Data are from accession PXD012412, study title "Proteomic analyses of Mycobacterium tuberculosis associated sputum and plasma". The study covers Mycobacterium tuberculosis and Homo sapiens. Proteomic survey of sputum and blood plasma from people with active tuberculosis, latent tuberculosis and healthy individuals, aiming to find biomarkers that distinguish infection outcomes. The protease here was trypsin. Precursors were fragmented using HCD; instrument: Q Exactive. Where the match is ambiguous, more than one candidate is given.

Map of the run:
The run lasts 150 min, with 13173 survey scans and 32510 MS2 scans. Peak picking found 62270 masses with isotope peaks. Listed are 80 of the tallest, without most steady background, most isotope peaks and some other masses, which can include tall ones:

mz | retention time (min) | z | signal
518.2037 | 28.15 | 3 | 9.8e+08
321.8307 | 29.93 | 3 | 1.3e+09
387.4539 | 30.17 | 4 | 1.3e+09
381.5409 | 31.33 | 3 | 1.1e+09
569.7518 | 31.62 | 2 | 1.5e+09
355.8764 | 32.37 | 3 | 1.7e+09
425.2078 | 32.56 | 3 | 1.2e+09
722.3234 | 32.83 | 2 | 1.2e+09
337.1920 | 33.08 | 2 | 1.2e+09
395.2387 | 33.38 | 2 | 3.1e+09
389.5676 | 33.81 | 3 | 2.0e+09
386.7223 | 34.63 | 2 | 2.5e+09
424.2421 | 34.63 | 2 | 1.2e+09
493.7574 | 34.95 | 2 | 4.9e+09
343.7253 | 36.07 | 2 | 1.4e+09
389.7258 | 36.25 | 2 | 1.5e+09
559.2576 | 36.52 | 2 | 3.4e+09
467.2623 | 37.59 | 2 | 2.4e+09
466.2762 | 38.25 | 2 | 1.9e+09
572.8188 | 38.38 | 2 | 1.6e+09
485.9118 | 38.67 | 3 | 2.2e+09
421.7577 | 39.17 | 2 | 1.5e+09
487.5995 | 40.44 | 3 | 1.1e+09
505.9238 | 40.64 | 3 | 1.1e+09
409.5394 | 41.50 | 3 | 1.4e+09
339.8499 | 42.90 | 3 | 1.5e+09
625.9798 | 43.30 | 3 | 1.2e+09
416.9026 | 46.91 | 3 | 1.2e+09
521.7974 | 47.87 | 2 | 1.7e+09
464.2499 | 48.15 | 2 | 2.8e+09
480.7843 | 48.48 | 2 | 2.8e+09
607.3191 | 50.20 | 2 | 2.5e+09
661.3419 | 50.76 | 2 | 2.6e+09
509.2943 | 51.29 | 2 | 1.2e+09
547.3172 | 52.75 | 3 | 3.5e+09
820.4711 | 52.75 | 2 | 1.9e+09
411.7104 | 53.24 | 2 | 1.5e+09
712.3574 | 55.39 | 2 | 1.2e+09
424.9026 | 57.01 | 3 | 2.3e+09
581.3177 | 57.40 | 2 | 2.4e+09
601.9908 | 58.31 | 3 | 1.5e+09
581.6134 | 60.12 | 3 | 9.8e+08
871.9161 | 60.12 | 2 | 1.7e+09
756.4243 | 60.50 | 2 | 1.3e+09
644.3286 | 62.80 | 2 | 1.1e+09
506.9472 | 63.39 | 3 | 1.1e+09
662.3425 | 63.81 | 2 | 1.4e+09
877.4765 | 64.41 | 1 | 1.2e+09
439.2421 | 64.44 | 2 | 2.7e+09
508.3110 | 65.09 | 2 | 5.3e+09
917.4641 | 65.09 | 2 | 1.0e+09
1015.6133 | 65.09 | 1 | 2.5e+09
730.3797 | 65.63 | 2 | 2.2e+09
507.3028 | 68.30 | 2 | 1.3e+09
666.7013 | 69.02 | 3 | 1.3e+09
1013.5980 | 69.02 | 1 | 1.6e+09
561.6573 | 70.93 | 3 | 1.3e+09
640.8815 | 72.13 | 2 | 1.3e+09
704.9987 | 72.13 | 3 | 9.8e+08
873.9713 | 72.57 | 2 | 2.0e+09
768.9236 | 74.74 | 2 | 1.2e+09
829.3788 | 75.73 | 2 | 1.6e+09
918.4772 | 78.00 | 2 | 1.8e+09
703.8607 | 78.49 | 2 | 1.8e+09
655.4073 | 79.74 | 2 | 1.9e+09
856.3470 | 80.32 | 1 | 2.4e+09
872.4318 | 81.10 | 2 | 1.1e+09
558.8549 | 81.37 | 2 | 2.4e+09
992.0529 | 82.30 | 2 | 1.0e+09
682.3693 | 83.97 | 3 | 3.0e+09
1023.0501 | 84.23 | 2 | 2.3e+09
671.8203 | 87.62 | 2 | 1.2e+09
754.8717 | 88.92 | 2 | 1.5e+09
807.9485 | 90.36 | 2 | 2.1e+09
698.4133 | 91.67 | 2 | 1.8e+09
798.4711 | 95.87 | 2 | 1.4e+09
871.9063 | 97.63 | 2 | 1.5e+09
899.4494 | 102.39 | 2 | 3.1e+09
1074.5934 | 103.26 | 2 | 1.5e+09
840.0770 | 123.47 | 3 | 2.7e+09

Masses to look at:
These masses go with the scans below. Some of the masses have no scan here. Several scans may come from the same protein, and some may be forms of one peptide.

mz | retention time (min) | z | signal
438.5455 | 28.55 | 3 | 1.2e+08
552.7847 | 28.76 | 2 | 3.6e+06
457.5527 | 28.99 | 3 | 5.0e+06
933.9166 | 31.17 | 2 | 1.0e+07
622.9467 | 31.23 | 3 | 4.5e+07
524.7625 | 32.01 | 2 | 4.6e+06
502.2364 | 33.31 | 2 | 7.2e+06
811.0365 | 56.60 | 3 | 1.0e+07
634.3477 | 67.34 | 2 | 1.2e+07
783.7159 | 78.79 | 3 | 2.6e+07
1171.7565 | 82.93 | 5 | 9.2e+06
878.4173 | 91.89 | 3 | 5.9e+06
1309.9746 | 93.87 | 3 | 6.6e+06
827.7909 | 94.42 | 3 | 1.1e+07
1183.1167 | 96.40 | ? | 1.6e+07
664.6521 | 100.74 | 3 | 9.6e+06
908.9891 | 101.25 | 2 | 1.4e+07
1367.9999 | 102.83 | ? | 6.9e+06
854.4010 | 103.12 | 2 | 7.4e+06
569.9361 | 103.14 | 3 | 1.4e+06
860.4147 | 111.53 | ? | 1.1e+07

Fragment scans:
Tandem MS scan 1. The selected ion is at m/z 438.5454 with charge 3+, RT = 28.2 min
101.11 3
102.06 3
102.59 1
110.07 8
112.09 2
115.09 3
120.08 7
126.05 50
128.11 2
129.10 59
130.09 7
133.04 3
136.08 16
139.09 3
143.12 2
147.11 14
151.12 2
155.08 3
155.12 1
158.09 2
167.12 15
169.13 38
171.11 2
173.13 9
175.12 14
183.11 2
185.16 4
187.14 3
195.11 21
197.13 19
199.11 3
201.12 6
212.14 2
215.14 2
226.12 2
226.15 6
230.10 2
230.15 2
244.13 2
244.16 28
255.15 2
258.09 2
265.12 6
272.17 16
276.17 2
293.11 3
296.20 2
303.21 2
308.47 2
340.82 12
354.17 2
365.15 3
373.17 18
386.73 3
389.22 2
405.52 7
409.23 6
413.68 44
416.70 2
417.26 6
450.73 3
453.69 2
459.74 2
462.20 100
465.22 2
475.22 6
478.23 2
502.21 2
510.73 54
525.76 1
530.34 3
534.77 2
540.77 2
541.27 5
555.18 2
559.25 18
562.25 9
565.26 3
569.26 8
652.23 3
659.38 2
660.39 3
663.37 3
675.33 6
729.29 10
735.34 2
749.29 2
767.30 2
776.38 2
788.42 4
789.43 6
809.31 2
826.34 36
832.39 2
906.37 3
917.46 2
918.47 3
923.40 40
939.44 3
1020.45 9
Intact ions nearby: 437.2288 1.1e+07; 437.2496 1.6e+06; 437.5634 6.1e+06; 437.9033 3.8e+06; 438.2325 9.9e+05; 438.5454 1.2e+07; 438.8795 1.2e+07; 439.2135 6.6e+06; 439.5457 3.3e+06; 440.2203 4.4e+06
Candidate peptides:
#1 VPPPPPC[+57.0215]C[+57.0215]HPR (0.99)
From: Immunoglobulin alpha-2 heavy chain (P0DOX2) (or a close relative)
Marked peaks: 110.07 = immonium H, 112.09 = immonium R-NH3, 133.04 = immonium C(cam), 158.09 = y1-NH3, 167.12 = int PP-CO, 169.13 = a2, 175.12 = y1, 195.11 = int PP, 197.13 = b2, 230.10 = int PC[+57.0215]-CO, 255.15 = y2-NH3, 258.09 = int PC[+57.0215], 272.17 = y2, 276.17 = b3-H2O, 340.82 = y8(3+), 365.15 = y5(2+), 373.17 = y9(3+), 389.22 = int PPPP, 405.52 = y10(3+), 409.23 = y3, 413.68 = y6(2+), 453.69 = y7-NH3(2+), 462.20 = y7(2+), 502.21 = y8-NH3(2+), 510.73 = y8(2+), 555.18 = int PC[+57.0215]C[+57.0215]H, 559.25 = y9(2+), 569.26 = y4, 652.23 = int PPC[+57.0215]C[+57.0215]H, 729.29 = y5, 749.29 = int PPPC[+57.0215]C[+57.0215]H, 826.34 = y6, 906.37 = y7-NH3, 923.40 = y7, 1020.45 = y8
Probably co-isolated: TKYEEEINKR, 3+, precursor 437.23. Ions: 230.15 = b2, 303.21 = y2, 417.26 = y3, 530.34 = y4, 659.38 = y5, 788.42 = y6

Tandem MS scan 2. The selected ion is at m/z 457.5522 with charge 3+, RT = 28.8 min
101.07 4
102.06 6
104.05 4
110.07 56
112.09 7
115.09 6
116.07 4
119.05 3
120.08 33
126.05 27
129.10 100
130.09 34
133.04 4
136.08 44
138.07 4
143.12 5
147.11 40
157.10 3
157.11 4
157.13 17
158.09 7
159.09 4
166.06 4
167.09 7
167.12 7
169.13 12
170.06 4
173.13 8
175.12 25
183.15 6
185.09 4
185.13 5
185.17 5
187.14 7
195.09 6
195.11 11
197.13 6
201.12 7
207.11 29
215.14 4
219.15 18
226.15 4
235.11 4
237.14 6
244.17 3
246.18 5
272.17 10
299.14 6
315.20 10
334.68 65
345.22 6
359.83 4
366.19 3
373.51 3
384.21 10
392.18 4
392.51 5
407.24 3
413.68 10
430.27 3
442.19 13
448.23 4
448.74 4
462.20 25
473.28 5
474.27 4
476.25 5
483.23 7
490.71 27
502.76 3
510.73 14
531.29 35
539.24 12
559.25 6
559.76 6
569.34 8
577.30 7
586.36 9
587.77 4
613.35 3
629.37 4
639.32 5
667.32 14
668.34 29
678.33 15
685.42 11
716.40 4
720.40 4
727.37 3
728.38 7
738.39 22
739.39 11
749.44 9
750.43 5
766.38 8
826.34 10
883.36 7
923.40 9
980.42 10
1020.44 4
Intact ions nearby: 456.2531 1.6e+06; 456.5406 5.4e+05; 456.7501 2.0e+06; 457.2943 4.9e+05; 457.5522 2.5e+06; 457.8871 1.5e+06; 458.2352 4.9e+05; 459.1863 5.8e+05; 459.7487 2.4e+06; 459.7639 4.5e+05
Compared with scan 1, this peptide measures about 57.02 Da heavier. Recurring here: that scan's b2, y1 and y2. Shifted by that mass, divided by the ion's charge: that scan's y6 to 883.36, y6(2+) to 442.19, y7 to 980.42, y7(2+) to 490.71, y8(2+) to 539.24.
Candidate peptides:
#1 VPPPPPC[+57.0215]C[+57.0215]H[+57.0215]PR (0.70)
#2 another sequence or form (0.30)
From: Immunoglobulin alpha-2 heavy chain (P0DOX2) (or a close relative), if the peptide is right
Marked peaks: 110.07 = immonium H, 112.09 = immonium R-NH3, 133.04 = immonium C(cam), 157.11 = y1-H2O, 158.09 = y1-NH3, 169.13 = a2, 175.12 = y1, 197.13 = b2, 272.17 = y2, 359.83 = y8(3+), 392.18 = y9(3+), 442.19 = y6(2+), 490.71 = y7(2+), 539.24 = y8(2+), 587.77 = y9(2+), 883.36 = y6, 980.42 = y7

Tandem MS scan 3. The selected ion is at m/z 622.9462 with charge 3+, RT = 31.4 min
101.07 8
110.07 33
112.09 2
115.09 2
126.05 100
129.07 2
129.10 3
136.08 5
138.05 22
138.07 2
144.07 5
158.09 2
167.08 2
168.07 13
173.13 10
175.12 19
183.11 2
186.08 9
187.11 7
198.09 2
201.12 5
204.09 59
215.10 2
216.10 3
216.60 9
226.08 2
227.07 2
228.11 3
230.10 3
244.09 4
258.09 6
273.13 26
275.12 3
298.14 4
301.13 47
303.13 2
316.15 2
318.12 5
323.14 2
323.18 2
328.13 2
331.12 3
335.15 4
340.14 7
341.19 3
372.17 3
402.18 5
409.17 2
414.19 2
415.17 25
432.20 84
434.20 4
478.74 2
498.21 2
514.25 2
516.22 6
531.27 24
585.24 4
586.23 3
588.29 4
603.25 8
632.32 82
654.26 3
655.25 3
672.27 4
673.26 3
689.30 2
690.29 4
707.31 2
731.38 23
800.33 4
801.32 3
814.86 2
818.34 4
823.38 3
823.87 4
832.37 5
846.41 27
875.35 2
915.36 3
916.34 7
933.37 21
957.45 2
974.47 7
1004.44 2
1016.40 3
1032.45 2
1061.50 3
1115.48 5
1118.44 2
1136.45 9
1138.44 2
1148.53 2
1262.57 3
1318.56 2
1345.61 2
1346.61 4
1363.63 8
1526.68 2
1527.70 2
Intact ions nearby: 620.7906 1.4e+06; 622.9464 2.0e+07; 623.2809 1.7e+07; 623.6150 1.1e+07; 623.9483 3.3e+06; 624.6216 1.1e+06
Candidate peptides:
#1 HYTNSS[+203.0794]QDVTVPC[+57.0215]R (0.90)
From: Immunoglobulin alpha-2 heavy chain (P0DOX2) (or a close relative)
Marked peaks: 101.07 = immonium Q, 110.07 = immonium H, 112.09 = immonium R-NH3, 136.08 = immonium Y, 158.09 = y1-NH3, 173.13 = int VT-CO, 175.12 = y1, 183.11 = int VT-H2O, 187.11 = int DV-CO, 198.09 = int TN-H2O, 201.12 = int VT, 215.10 = int DV, 216.10 = int TN, 216.60 = y3(2+), 230.10 = int PC[+57.0215]-CO, 244.09 = int QD, 258.09 = int PC[+57.0215], 273.13 = a2, 298.14 = int DVT-H2O, 301.13 = b2, 303.13 = int TNS, 316.15 = int DVT, 318.12 = y2-NH3, 335.15 = y2, 402.18 = b3, 414.19 = y3-H2O, 415.17 = y3-NH3, 432.20 = y3, 478.74 = y8-H2O(2+), 498.21 = b4-H2O, 514.25 = y4-NH3, 516.22 = b4, 531.27 = y4, 585.24 = b5-H2O, 603.25 = b5, 632.32 = y5, 731.38 = y6, 846.41 = y7, 875.35 = b6-H2O, 957.45 = y8-NH3, 974.47 = y8, 1118.44 = b8-H2O, 1136.45 = b8, 1318.56 = b10-H2O

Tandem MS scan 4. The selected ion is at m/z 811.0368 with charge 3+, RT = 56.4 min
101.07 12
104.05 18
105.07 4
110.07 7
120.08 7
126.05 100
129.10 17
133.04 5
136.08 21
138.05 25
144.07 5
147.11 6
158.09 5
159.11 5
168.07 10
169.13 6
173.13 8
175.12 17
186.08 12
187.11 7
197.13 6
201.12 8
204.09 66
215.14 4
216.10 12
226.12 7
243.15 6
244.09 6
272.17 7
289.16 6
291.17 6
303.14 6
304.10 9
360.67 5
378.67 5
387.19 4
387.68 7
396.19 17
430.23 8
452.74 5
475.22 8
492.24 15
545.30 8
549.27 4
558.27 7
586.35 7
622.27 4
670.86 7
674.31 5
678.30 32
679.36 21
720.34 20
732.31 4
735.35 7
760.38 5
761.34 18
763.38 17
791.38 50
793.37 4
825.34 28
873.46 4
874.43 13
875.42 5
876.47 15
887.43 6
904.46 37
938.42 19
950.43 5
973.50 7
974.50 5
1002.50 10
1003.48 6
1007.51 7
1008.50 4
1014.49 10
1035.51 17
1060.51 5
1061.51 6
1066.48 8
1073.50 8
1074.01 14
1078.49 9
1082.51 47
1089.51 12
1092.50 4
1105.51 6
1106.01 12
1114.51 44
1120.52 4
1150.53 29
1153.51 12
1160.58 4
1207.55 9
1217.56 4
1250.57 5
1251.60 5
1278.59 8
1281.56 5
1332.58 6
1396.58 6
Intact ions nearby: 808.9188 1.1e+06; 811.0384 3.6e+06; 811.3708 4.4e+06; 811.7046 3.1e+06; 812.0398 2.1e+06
Candidate peptides:
#1 YRGTAGNALMDGASQLM[+15.9949]GEN[+203.0794]R (0.90)
From: Fibrinogen beta chain (FGB, P02675)
Marked peaks: 101.07 = immonium Q, 104.05 = immonium M, 136.08 = immonium Y, 158.09 = y1-NH3, 175.12 = y1, 216.10 = int GAS, 244.09 = int DGA, 303.14 = b2-NH3, 304.10 = int MDG, 360.67 = b7(2+), 387.19 = b8-H2O(2+), 387.68 = b8-NH3(2+), 396.19 = b8(2+), 452.74 = b9(2+), 492.24 = y2, 549.27 = b5, 674.31 = b14-H2O(2+), 678.30 = y4, 720.34 = b7, 761.34 = y5-CH4SO, 763.38 = a8, 791.38 = b8, 825.34 = y5, 874.43 = y6-CH4SO, 876.47 = a9, 887.43 = b9-NH3, 904.46 = b9, 938.42 = y6, 1007.51 = a10, 1035.51 = b10, 1066.48 = y7, 1089.51 = y8-CH4SO, 1150.53 = b11, 1153.51 = y8, 1207.55 = b12, 1278.59 = b13, 1281.56 = y10

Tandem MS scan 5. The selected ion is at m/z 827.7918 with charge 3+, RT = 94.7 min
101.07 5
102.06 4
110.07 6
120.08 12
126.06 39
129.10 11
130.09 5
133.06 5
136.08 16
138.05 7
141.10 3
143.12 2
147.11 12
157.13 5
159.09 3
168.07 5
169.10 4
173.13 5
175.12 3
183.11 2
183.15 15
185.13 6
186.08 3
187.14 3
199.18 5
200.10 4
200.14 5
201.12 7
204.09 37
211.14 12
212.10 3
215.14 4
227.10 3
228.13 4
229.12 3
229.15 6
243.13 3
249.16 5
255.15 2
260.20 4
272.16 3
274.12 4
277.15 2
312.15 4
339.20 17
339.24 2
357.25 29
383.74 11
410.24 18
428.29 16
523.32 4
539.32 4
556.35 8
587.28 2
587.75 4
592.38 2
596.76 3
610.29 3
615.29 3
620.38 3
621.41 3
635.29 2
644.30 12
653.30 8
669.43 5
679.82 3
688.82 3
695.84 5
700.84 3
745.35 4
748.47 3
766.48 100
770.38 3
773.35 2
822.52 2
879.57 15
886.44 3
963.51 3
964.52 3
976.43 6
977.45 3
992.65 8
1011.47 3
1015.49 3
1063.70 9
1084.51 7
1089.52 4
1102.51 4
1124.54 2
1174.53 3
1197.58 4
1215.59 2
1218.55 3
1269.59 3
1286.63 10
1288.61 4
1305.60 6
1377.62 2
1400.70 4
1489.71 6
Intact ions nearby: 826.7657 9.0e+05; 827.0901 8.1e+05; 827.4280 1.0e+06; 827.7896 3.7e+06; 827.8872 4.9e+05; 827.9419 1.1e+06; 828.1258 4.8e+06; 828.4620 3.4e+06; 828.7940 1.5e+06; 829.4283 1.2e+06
Candidate peptides:
#1 IYSNHS[+203.0794]ALESLALIPLQAPLK (0.45)
#2 IYSNHSALES[+203.0794]LALIPLQAPLK (0.20)
#3 IYSN[+203.0794]HSALESLALIPLQAPLK (0.15)
#4 another sequence or form (0.20)
From: Phospholipid transfer protein (PLTP, P55058), if the peptide is right
Marked peaks, assuming the first: 101.07 = immonium Q, 102.06 = immonium E, 110.07 = immonium H, 129.10 = y1-H2O, 130.09 = y1-NH3, 136.08 = immonium Y, 141.10 = int AP-CO, 147.11 = y1, 157.13 = int AL-CO, 169.10 = int AP, 173.13 = int SL-CO, 183.11 = int SL-H2O, 183.15 = int IP-CO, 185.13 = int AL, 200.10 = int QA, 201.12 = int SL, 211.14 = int IP, 215.14 = int LE-CO, 243.13 = int LE, 249.16 = a2, 260.20 = y2, 272.16 = int SLA, 277.15 = b2, 339.20 = int PLQ, 339.24 = y3-H2O, 357.25 = y3, 383.74 = y7(2+), 410.24 = int PLQA, 428.29 = y4, 539.32 = y5-NH3, 556.35 = y5, 615.29 = b5, 620.38 = int PLQAPL, 644.30 = b10-H2O(2+), 653.30 = b10(2+), 669.43 = y6, 700.84 = b11-H2O(2+), 745.35 = b12(2+), 766.48 = y7, 879.57 = y8, 963.51 = b16(2+), 976.43 = b7, 992.65 = y9, 1063.70 = y10, 1089.52 = b8, 1218.55 = b9, 1305.60 = b10, 1489.71 = b12

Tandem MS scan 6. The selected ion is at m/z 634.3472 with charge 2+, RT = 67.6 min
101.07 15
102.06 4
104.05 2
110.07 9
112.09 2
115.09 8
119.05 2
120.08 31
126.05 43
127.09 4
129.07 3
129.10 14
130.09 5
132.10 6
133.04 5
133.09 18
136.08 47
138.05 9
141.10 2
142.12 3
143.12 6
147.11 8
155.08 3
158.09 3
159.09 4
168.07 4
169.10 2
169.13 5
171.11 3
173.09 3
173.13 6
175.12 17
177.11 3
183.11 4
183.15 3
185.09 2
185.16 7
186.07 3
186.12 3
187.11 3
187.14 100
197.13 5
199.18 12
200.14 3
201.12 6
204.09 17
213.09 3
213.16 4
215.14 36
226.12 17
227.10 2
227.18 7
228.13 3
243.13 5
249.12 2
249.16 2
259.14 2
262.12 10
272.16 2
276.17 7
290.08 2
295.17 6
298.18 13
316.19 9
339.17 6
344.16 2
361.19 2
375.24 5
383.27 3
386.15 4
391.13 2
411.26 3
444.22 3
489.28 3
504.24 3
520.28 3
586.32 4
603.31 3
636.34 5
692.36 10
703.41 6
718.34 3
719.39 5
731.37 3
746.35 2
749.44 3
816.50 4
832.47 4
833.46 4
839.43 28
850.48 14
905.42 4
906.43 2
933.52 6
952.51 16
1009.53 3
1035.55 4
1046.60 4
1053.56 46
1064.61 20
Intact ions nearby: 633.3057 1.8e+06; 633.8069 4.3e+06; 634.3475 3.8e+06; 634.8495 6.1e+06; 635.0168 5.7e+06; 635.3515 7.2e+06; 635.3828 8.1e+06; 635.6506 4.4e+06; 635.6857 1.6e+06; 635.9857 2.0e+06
Candidate peptides:
#1 TLTLFN[+203.0794]VTR (0.90)
From: Cell adhesion molecule CEACAM5 (CEACAM5, P06731)
Marked peaks: 112.09 = immonium R-NH3, 120.08 = immonium F, 158.09 = y1-NH3, 175.12 = y1, 187.14 = a2, 197.13 = b2-H2O, 215.14 = b2, 259.14 = y2-NH3, 276.17 = y2, 298.18 = b3-H2O, 316.19 = b3, 375.24 = y3, 411.26 = b4-H2O, 692.36 = y4, 839.43 = y5, 952.51 = y6, 1035.55 = y7-H2O, 1053.56 = y7

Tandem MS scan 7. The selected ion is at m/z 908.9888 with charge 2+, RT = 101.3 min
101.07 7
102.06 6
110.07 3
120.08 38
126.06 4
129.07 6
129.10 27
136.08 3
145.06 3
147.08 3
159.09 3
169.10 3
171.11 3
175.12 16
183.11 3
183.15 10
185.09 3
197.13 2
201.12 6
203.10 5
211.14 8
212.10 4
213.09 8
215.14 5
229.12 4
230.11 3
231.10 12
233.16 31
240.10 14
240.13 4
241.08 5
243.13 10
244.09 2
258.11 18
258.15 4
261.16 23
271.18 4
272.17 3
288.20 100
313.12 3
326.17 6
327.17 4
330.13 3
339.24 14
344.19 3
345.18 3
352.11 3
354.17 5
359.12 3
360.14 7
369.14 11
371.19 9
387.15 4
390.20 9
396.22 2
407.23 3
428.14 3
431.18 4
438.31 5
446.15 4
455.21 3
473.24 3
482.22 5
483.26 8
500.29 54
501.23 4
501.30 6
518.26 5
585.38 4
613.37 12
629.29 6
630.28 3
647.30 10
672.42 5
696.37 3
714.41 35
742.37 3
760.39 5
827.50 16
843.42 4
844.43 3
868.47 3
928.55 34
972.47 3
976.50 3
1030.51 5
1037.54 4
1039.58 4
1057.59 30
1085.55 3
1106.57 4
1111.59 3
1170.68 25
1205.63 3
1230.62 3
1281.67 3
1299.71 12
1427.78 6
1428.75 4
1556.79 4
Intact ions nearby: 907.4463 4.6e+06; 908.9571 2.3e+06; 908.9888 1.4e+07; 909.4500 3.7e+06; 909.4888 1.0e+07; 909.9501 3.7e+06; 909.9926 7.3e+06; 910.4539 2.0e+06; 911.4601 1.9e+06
Candidate peptides:
#1 FLEQELETITIPDLR (0.99)
From: Phospholipid transfer protein (PLTP, P55058)
Marked peaks: 101.07 = immonium Q, 102.06 = immonium E, 120.08 = immonium F, 175.12 = y1, 183.15 = int IP-CO, 185.09 = int PD-CO, 197.13 = int TI-H2O, 201.12 = int DL-CO, 203.10 = int ET-CO, 211.14 = int IP, 213.09 = int PD, 215.14 = int TI, 229.12 = int DL, 230.11 = int EQ-CO, 231.10 = int ET, 233.16 = a2, 240.10 = int EQ-H2O, 243.13 = int LE, 258.11 = int EQ, 261.16 = b2, 271.18 = y2-NH3, 288.20 = y2, 326.17 = int IPD, 369.14 = int EQE-H2O, 371.19 = int LEQ, 387.15 = int EQE, 390.20 = b3, 483.26 = y4-NH3, 500.29 = y4, 501.23 = b4-NH3, 518.26 = b4, 613.37 = y5, 629.29 = b5-H2O, 630.28 = b5-NH3, 647.30 = b5, 714.41 = y6, 742.37 = b6-H2O, 760.39 = b6, 827.50 = y7, 928.55 = y8, 972.47 = b8-H2O, 1039.58 = y9-H2O, 1057.59 = y9, 1085.55 = b9-H2O, 1170.68 = y10, 1299.71 = y11, 1427.78 = y12

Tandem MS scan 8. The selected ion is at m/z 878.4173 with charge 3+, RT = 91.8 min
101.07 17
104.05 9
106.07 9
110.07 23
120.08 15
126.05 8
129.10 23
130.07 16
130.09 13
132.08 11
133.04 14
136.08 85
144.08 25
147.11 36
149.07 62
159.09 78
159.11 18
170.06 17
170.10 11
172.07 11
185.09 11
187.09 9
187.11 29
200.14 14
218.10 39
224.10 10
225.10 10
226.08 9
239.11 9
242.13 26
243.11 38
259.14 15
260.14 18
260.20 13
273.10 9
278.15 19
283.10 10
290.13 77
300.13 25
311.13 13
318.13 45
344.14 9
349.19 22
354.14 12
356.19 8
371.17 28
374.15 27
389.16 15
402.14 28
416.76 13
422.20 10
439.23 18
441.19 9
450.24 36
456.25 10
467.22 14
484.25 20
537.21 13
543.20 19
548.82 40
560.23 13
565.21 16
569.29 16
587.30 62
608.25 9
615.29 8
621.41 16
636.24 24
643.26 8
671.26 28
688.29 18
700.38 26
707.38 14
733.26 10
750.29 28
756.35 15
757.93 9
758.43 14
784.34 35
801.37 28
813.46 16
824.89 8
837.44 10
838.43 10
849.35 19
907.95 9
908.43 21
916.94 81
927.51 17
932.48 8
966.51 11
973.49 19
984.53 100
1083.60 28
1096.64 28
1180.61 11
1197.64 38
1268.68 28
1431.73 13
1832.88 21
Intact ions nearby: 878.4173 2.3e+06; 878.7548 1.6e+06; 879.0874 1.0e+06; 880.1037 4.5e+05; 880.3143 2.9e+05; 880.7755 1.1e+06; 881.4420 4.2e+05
Candidate peptides:
#1 WMAGNQLPSGC[+57.0215]YANVGNLLHTAMK (0.99)
From: Alpha-2-macroglobulin-like protein 1 (A2ML1, A8K2U0)
Marked peaks: 101.07 = immonium Q, 104.05 = immonium M, 110.07 = immonium H, 129.10 = y1-H2O, 130.09 = y1-NH3, 133.04 = immonium C(cam), 136.08 = immonium Y, 147.11 = y1, 159.09 = immonium W, 172.07 = int GN, 185.09 = int PS, 239.11 = int HT, 243.11 = int NQ, 278.15 = y2, 290.13 = a2, 300.13 = int GNQ, 318.13 = b2, 349.19 = y3, 356.19 = int NQL, 371.17 = int AGNQ, 374.15 = int MAGN, 389.16 = b3, 402.14 = int PSGC[+57.0215], 441.19 = int HTAM, 484.25 = y9-NH3(2+), 543.20 = b5-NH3, 560.23 = b5, 565.21 = int PSGC[+57.0215]Y, 569.29 = y5-H2O, 587.30 = y5, 636.24 = int PSGC[+57.0215]YA, 671.26 = b6-NH3, 688.29 = b6, 700.38 = y6, 784.34 = b7-NH3, 801.37 = b7, 813.46 = y7, 824.89 = y15(2+), 908.43 = y17-NH3(2+), 916.94 = y17(2+), 927.51 = y8, 966.51 = y9-H2O, 973.49 = y18(2+), 984.53 = y9, 1083.60 = y10, 1180.61 = y11-NH3, 1197.64 = y11, 1268.68 = y12, 1431.73 = y13, 1832.88 = y17

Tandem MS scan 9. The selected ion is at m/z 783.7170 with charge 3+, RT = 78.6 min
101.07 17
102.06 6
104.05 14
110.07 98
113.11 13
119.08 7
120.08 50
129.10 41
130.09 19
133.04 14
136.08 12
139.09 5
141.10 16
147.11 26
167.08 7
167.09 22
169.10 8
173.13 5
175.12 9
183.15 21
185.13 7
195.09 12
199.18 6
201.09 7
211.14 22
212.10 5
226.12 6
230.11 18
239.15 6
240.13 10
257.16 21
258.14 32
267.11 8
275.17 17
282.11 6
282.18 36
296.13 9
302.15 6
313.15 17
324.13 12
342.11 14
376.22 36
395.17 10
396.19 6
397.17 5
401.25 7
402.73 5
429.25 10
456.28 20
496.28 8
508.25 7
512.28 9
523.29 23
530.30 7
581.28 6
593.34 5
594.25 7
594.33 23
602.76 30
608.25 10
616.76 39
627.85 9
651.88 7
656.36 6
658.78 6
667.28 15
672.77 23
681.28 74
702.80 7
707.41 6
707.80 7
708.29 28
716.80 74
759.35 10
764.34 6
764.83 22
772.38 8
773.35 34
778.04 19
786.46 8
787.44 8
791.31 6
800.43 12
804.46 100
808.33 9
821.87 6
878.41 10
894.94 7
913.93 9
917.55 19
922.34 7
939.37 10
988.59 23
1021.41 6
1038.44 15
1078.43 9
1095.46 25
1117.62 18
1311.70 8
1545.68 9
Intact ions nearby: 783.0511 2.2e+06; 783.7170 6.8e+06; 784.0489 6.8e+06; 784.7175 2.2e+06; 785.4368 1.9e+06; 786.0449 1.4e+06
Candidate peptides:
#1 KGE[-18.0106]TFSC[+57.0215]M[+15.9949]VGHEALPLAFTQK (0.55)
#2 KGETFS[-18.0106]C[+57.0215]M[+15.9949]VGHEALPLAFTQK (0.15)
#3 KGET[-18.0106]FSC[+57.0215]M[+15.9949]VGHEALPLAFTQK (0.15)
From: Immunoglobulin alpha-2 heavy chain (P0DOX2) (or a close relative)
Marked peaks, assuming the first: 101.07 = immonium Q, 102.06 = immonium E, 104.05 = immonium M, 110.07 = immonium H, 120.08 = immonium F, 129.10 = y1-H2O, 130.09 = y1-NH3, 133.04 = immonium C(cam), 147.11 = y1, 167.09 = int GH-CO, 169.10 = b2-NH3, 183.15 = int LP-CO, 185.13 = int AL, 195.09 = int GH, 201.09 = int EA, 211.14 = int LP, 212.10 = int TQ-H2O, 230.11 = int TQ, 257.16 = y2-H2O, 258.14 = y2-NH3, 267.11 = int HE, 275.17 = y2, 282.18 = int ALP, 324.13 = int GHE, 376.22 = y3, 395.17 = int GHEA, 402.73 = y7(2+), 429.25 = int PLAF, 523.29 = y4, 530.30 = int PLAFT, 594.33 = y5, 608.25 = b11-NH3(2+), 616.76 = b11(2+), 627.85 = y11(2+), 656.36 = y12(2+), 672.77 = b12-NH3(2+), 681.28 = b12(2+), 707.41 = y6, 707.80 = b13-H2O(2+), 708.29 = b13-NH3(2+), 716.80 = b13(2+), 764.34 = b14-H2O(2+), 764.83 = b14-NH3(2+), 773.35 = b14(2+), 778.04 = precursor-NH3(3+), 786.46 = y7-H2O, 804.46 = y7, 821.87 = b15(2+), 878.41 = b16(2+), 913.93 = b17(2+), 917.55 = y8, 922.34 = b8-NH3, 939.37 = b8, 988.59 = y9, 1021.41 = b9-NH3, 1038.44 = b9, 1078.43 = b10-NH3, 1095.46 = b10, 1117.62 = y10, 1311.70 = y12, 1545.68 = b14

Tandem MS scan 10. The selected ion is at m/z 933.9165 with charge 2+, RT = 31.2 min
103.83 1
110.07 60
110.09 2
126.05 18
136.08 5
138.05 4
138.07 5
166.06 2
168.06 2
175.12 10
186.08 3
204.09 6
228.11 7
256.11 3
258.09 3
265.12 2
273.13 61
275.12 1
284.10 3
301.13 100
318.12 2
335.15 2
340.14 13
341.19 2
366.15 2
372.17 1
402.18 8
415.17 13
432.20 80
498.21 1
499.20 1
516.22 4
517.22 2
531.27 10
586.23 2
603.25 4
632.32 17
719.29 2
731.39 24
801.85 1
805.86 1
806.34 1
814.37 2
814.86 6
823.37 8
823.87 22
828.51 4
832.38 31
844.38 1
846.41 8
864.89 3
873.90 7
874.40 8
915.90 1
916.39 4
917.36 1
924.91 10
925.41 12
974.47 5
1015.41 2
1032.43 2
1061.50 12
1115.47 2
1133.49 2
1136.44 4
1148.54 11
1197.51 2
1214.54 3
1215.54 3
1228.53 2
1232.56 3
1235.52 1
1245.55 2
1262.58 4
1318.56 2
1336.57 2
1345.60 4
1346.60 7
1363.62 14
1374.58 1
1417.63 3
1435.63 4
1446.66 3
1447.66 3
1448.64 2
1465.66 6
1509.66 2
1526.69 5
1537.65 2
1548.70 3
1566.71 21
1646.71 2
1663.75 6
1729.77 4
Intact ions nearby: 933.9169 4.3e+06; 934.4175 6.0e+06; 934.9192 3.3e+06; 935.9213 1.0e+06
The same neutral mass as scan 3, in a different charge state and at about the same time. A modification may sit on another residue here, which would move the fragments between the two sites. Recurring here: that scan's y1, y2, y3, y4, y5, y6, y7 and y8.
Candidate peptides:
#1 HYTN[+203.0794]SSQDVTVPC[+57.0215]R (0.75)
#2 HYTNS[+203.0794]SQDVTVPC[+57.0215]R (0.10)
#3 another sequence or form (0.15)
From: Immunoglobulin alpha-2 heavy chain (P0DOX2) (or a close relative)
Marked peaks, assuming the first: 110.07 = immonium H, 136.08 = immonium Y, 175.12 = y1, 258.09 = int PC[+57.0215], 265.12 = int YT, 273.13 = a2, 301.13 = b2, 318.12 = y2-NH3, 335.15 = y2, 402.18 = b3, 415.17 = y3-NH3, 432.20 = y3, 531.27 = y4, 632.32 = y5, 719.29 = b4, 731.39 = y6, 846.41 = y7, 924.91 = precursor-H2O(2+), 925.41 = precursor-H2O(2+) M+1, 974.47 = y8, 1061.50 = y9, 1136.44 = b8, 1148.54 = y10, 1235.52 = b9, 1318.56 = b10-H2O, 1336.57 = b10, 1417.63 = b11-H2O, 1435.63 = b11, 1465.66 = y11, 1548.70 = y12-H2O, 1566.71 = y12, 1729.77 = y13

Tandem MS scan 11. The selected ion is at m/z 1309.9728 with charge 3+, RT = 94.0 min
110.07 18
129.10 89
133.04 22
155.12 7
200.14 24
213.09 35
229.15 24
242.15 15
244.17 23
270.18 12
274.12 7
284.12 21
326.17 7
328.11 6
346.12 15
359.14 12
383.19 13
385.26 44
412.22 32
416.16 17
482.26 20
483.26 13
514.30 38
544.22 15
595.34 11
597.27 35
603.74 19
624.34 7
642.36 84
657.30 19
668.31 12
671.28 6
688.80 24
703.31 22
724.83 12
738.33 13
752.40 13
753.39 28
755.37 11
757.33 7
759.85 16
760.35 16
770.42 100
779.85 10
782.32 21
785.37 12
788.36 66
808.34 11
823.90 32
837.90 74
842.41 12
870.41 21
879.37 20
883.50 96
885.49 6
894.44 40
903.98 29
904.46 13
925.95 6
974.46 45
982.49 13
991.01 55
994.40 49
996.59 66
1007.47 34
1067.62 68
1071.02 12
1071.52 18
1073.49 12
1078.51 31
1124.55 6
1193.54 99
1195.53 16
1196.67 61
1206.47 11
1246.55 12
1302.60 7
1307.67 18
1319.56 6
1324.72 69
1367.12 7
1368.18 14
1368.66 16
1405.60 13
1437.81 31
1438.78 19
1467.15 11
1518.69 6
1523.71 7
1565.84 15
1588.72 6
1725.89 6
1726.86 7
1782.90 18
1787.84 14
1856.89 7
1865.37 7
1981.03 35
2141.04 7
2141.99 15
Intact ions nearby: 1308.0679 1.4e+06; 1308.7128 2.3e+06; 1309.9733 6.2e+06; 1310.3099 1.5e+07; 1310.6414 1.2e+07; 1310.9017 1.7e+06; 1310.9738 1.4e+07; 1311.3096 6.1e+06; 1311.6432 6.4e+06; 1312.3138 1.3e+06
Candidate peptides:
#1 KAPDAGGC[+57.0215]LHADPDLGVLC[+57.0215]PTGC[+57.0215]QLQEALLQQERPI (0.99)
From: Fibrinogen beta chain (FGB, P02675)
Marked peaks: 110.07 = immonium H, 133.04 = immonium C(cam), 200.14 = b2, 213.09 = int PD, 229.15 = y2, 242.15 = int QL, 270.18 = int LGV, 274.12 = int C[+57.0215]L, 284.12 = int APD, 326.17 = int PDL, 328.11 = int DPD, 346.12 = int GC[+57.0215]Q, 359.14 = int C[+57.0215]PT, 383.19 = int PDLG, 385.26 = y3, 412.22 = b4, 416.16 = int C[+57.0215]PTG, 482.26 = int PDLGV, 483.26 = b5, 514.30 = y4, 544.22 = int PTGC[+57.0215]Q, 595.34 = int PDLGVL, 597.27 = b12(2+), 624.34 = y5-H2O, 642.36 = y5, 657.30 = int PTGC[+57.0215]QL, 703.31 = b14(2+), 752.40 = y6-H2O, 753.39 = y6-NH3, 757.33 = b8, 759.85 = b15(2+), 760.35 = b15(2+) M+1, 770.42 = y6, 779.85 = b16-NH3(2+), 788.36 = b16(2+), 837.90 = b17(2+), 870.41 = b9, 883.50 = y7, 894.44 = b18(2+), 974.46 = b19(2+), 982.49 = y17-NH3(2+), 991.01 = y17(2+), 996.59 = y8, 1007.47 = b10, 1067.62 = y9, 1071.02 = y18(2+), 1071.52 = y18(2+) M+1, 1078.51 = b11, 1193.54 = b12, 1196.67 = y10, 1302.60 = b25(2+), 1324.72 = y11, 1437.81 = y12, 1518.69 = b15, 1725.89 = y14, 1782.90 = y15, 1981.03 = y17, 2141.04 = y18

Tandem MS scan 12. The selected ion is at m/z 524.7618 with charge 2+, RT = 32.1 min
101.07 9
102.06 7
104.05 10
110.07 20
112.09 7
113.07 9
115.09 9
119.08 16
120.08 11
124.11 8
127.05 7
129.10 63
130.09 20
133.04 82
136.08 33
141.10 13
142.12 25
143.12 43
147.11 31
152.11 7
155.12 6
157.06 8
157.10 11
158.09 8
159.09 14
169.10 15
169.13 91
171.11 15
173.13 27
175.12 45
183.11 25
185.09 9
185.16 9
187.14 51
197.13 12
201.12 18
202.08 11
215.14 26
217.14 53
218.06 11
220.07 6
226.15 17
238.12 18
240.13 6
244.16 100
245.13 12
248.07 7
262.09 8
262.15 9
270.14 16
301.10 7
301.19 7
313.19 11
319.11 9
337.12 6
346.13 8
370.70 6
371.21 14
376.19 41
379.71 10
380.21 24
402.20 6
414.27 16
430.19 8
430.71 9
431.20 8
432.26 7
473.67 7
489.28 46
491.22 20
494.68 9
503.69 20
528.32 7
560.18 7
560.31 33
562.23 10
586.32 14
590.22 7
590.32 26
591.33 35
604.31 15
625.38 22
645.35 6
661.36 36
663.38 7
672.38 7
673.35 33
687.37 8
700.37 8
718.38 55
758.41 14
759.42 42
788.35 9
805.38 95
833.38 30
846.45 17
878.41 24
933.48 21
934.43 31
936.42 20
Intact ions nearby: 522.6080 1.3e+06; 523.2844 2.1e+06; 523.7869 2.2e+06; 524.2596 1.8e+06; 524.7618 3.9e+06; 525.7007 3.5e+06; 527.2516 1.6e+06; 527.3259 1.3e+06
Candidate peptides:
#1 GLC[+57.0215]GTAGGISR (0.99)
From: Keratin, type I cuticular Ha6 (KRT36, O76013) (or a close relative), a common contaminant
Marked peaks: 112.09 = immonium R-NH3, 133.04 = immonium C(cam), 143.12 = a2, 158.09 = y1-NH3, 171.11 = b2, 175.12 = y1, 262.15 = y2, 430.71 = y9-H2O(2+), 431.20 = y9-NH3(2+), 432.26 = y4, 489.28 = y5, 560.31 = y6, 661.36 = y7, 700.37 = y8-H2O, 718.38 = y8, 878.41 = y9

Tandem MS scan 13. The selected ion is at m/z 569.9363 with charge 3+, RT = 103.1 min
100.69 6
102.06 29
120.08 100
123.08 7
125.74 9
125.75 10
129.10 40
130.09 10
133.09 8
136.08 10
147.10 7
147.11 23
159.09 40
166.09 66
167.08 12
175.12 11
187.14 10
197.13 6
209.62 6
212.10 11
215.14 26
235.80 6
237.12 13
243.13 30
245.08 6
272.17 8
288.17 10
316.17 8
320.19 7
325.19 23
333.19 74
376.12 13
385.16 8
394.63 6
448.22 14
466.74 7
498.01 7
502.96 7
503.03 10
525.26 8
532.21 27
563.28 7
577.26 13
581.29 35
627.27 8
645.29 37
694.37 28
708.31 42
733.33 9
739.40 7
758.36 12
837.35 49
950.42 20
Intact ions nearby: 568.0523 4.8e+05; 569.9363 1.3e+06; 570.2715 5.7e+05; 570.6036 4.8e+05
Candidate peptides:
#1 M[+15.9949]GPTELLIEMEDWK (0.99)
From: Fibrinogen beta chain (FGB, P02675)
Marked peaks: 102.06 = immonium E, 129.10 = y1-H2O, 130.09 = y1-NH3, 147.11 = y1, 159.09 = immonium W, 316.17 = y2-NH3, 333.19 = y2, 376.12 = int MED, 385.16 = b4-H2O, 448.22 = y3, 532.21 = b5, 577.26 = y4, 581.29 = b6-CH4SO, 627.27 = b6-H2O, 645.29 = b6, 708.31 = y5, 758.36 = b7, 837.35 = y6, 950.42 = y7

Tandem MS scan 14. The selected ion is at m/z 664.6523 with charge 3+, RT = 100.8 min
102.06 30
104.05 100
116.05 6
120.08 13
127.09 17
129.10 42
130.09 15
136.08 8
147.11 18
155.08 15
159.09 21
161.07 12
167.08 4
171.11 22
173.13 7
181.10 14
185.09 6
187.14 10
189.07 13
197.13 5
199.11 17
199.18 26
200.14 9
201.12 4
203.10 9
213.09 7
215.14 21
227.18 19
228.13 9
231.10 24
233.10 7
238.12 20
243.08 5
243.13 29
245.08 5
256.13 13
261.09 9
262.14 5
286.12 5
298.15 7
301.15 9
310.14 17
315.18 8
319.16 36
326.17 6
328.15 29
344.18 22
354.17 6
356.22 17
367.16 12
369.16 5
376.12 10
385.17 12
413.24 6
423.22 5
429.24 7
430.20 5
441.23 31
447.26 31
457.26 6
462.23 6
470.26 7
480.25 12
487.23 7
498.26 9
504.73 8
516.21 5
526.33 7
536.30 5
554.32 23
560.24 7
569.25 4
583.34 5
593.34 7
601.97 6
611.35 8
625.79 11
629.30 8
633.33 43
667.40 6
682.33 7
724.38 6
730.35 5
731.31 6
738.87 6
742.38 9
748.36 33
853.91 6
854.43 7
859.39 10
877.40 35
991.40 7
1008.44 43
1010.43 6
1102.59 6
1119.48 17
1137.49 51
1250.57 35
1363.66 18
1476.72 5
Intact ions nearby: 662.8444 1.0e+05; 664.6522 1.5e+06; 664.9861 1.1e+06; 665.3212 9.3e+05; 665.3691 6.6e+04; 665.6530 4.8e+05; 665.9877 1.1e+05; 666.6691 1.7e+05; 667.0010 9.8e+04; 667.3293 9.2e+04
Candidate peptides:
#1 MGPTELLIEMEDWKGDK (0.99)
From: Fibrinogen beta chain (FGB, P02675)
Marked peaks: 102.06 = immonium E, 104.05 = immonium M, 127.09 = int GP-CO, 129.10 = y1-H2O, 130.09 = y1-NH3, 147.11 = y1, 155.08 = int GP, 159.09 = immonium W, 161.07 = a2, 171.11 = int PT-CO, 181.10 = int PT-H2O, 189.07 = b2, 199.11 = int PT, 199.18 = int LL-CO, 203.10 = int TE-CO, 213.09 = int TE-H2O, 215.14 = int EL-CO, 227.18 = int LL, 231.10 = int TE, 233.10 = int EM-CO, 238.12 = int GPT-H2O, 243.08 = int EM-H2O, 243.13 = int EL, 245.08 = int ED, 256.13 = int GPT, 261.09 = int EM, 262.14 = y2, 286.12 = b3, 301.15 = y3-H2O, 310.14 = int PTE-H2O, 315.18 = int WK, 319.16 = y3, 326.17 = int TEL-H2O, 328.15 = int PTE, 344.18 = int TEL, 356.22 = int ELL, 369.16 = b4-H2O, 376.12 = int MED, 385.17 = int GPTE, 429.24 = y4-H2O, 430.20 = y7-H2O(2+), 441.23 = int PTEL, 447.26 = y4, 457.26 = int TELL, 487.23 = int DWKG, 504.73 = y8(2+), 516.21 = b5, 554.32 = int PTELL, 560.24 = y9-H2O(2+), 569.25 = y9(2+), 601.97 = y15(3+), 625.79 = y10(2+), 629.30 = b6, 633.33 = y5, 667.40 = int PTELLI, 682.33 = y11(2+), 730.35 = y6-H2O, 738.87 = y12(2+), 742.38 = b7, 748.36 = y6, 853.91 = y14(2+), 859.39 = y7-H2O, 877.40 = y7, 1008.44 = y8, 1119.48 = y9-H2O, 1137.49 = y9, 1250.57 = y10, 1363.66 = y11

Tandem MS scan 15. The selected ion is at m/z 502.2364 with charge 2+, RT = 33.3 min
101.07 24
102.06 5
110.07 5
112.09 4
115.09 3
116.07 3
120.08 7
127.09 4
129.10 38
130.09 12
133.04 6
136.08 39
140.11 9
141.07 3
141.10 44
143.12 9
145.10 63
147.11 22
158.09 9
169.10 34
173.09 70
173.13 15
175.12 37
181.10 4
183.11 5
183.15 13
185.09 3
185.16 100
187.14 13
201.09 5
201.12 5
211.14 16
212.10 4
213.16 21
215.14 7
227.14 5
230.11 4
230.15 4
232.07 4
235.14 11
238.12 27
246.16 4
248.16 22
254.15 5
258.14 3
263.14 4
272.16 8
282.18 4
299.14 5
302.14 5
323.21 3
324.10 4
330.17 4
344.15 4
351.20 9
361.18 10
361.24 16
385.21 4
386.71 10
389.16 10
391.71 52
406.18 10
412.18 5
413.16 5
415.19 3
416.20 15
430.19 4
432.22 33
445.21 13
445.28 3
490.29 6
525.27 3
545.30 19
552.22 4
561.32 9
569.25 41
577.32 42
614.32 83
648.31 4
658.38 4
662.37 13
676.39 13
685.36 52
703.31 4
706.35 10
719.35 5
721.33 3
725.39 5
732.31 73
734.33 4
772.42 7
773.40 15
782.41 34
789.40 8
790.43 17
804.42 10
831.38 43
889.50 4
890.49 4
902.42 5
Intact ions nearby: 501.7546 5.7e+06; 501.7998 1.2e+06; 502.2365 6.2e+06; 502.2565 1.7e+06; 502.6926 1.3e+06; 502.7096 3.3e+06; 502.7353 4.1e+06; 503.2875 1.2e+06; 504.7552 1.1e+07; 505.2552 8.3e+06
Candidate peptides:
#1 TAVYYC[+57.0215]AR (0.99)
From: Immunoglobulin alpha-2 heavy chain (P0DOX2) (or a close relative)
Marked peaks: 112.09 = immonium R-NH3, 133.04 = immonium C(cam), 136.08 = immonium Y, 145.10 = a2, 158.09 = y1-NH3, 173.09 = b2, 175.12 = y1, 246.16 = y2, 254.15 = b3-H2O, 272.16 = b3, 389.16 = y3-NH3, 406.18 = y3, 416.20 = y6(2+), 552.22 = y4-NH3, 569.25 = y4, 732.31 = y5, 831.38 = y6, 902.42 = y7

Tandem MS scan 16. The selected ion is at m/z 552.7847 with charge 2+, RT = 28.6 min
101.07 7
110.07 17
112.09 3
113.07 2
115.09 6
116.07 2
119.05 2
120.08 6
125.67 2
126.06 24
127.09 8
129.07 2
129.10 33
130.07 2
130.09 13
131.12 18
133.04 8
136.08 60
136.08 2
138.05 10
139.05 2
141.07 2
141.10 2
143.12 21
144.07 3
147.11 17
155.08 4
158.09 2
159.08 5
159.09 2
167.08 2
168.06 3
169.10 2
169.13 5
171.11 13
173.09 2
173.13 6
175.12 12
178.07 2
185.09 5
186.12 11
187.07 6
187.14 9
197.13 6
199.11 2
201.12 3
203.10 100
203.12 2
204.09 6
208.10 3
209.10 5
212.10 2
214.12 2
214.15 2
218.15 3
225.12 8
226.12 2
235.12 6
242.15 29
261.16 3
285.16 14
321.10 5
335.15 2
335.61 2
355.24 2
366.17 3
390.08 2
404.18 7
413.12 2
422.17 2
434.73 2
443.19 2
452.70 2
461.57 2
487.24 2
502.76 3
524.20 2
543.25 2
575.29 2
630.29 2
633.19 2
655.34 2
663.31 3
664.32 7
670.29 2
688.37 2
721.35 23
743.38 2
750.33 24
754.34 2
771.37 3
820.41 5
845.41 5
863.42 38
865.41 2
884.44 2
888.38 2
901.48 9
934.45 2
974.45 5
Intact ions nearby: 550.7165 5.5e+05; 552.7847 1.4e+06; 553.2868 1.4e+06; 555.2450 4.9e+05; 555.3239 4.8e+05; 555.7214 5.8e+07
Candidate peptides:
#1 LQLSN[+203.0794]GNR (0.45)
#2 LQLSNGN[+203.0794]R (0.35)
#3 LQLS[+203.0794]NGNR (0.05)
From: Cell adhesion molecule CEACAM5 (CEACAM5, P06731) (or a close relative)
Marked peaks, assuming the first: 101.07 = immonium Q, 112.09 = immonium R-NH3, 158.09 = y1-NH3, 175.12 = y1, 214.15 = a2, 225.12 = b2-NH3, 242.15 = b2, 355.24 = b3, 487.24 = y7-H2O(2+), 663.31 = y4, 750.33 = y5, 845.41 = y6-H2O, 863.42 = y6, 974.45 = y7-NH3

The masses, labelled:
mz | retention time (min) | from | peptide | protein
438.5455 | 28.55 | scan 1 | VPPPPPC[+57.0215]C[+57.0215]HPR | Immunoglobulin alpha-2 heavy chain (P0DOX2) (or a close relative)
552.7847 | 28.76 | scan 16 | LQLSN[+203.0794]GNR (site uncertain) | CEACAM5 (or a close relative)
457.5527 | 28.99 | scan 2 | VPPPPPC[+57.0215]C[+57.0215]H[+57.0215]PR (uncertain) | Immunoglobulin alpha-2 heavy chain (P0DOX2) (or a close relative), if the peptide is right
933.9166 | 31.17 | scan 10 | HYTN[+203.0794]SSQDVTVPC[+57.0215]R (site uncertain) | Immunoglobulin alpha-2 heavy chain (P0DOX2) (or a close relative)
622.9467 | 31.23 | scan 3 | HYTNSS[+203.0794]QDVTVPC[+57.0215]R | Immunoglobulin alpha-2 heavy chain (P0DOX2) (or a close relative)
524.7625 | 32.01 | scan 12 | GLC[+57.0215]GTAGGISR | KRT36 (or a close relative), a contaminant
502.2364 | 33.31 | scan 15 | TAVYYC[+57.0215]AR | Immunoglobulin alpha-2 heavy chain (P0DOX2) (or a close relative)
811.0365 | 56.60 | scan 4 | YRGTAGNALMDGASQLM[+15.9949]GEN[+203.0794]R | FGB
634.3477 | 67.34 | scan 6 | TLTLFN[+203.0794]VTR | CEACAM5
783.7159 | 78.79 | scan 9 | KGE[-18.0106]TFSC[+57.0215]M[+15.9949]VGHEALPLAFTQK (site uncertain) | Immunoglobulin alpha-2 heavy chain (P0DOX2) (or a close relative)
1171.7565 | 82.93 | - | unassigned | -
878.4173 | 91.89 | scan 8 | WMAGNQLPSGC[+57.0215]YANVGNLLHTAMK | A2ML1
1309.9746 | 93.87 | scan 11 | KAPDAGGC[+57.0215]LHADPDLGVLC[+57.0215]PTGC[+57.0215]QLQEALLQQERPI | FGB
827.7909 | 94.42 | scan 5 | IYSNHS[+203.0794]ALESLALIPLQAPLK (only a guess) | PLTP, if the peptide is right
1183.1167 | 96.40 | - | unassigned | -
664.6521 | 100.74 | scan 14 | MGPTELLIEMEDWKGDK | FGB
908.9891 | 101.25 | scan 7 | FLEQELETITIPDLR | PLTP
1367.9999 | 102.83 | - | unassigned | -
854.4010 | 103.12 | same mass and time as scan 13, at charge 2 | M[+15.9949]GPTELLIEMEDWK | FGB
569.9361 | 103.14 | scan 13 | M[+15.9949]GPTELLIEMEDWK | FGB
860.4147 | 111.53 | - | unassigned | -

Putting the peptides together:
- Scans 1, 3, 9, 10 and 15: 4 peptides of Immunoglobulin alpha-2 heavy chain (P0DOX2). These scans cover residues 90-97, 204-228 and 409-429 of its 455 residues. Each could also come from a close relative. Scan 2 may belong here too.
- Scans 4, 11, 13 and 14: 4 peptides of Fibrinogen beta chain (FGB, P02675). These scans cover residues 88-123, 335-351 and 375-395 of its 491 residues.
- Scans 6 and 16: 2 peptides of Cell adhesion molecule CEACAM5 (CEACAM5, P06731). These scans cover residues 191-207 of its 702 residues. 1 of the peptides could also come from a close relative.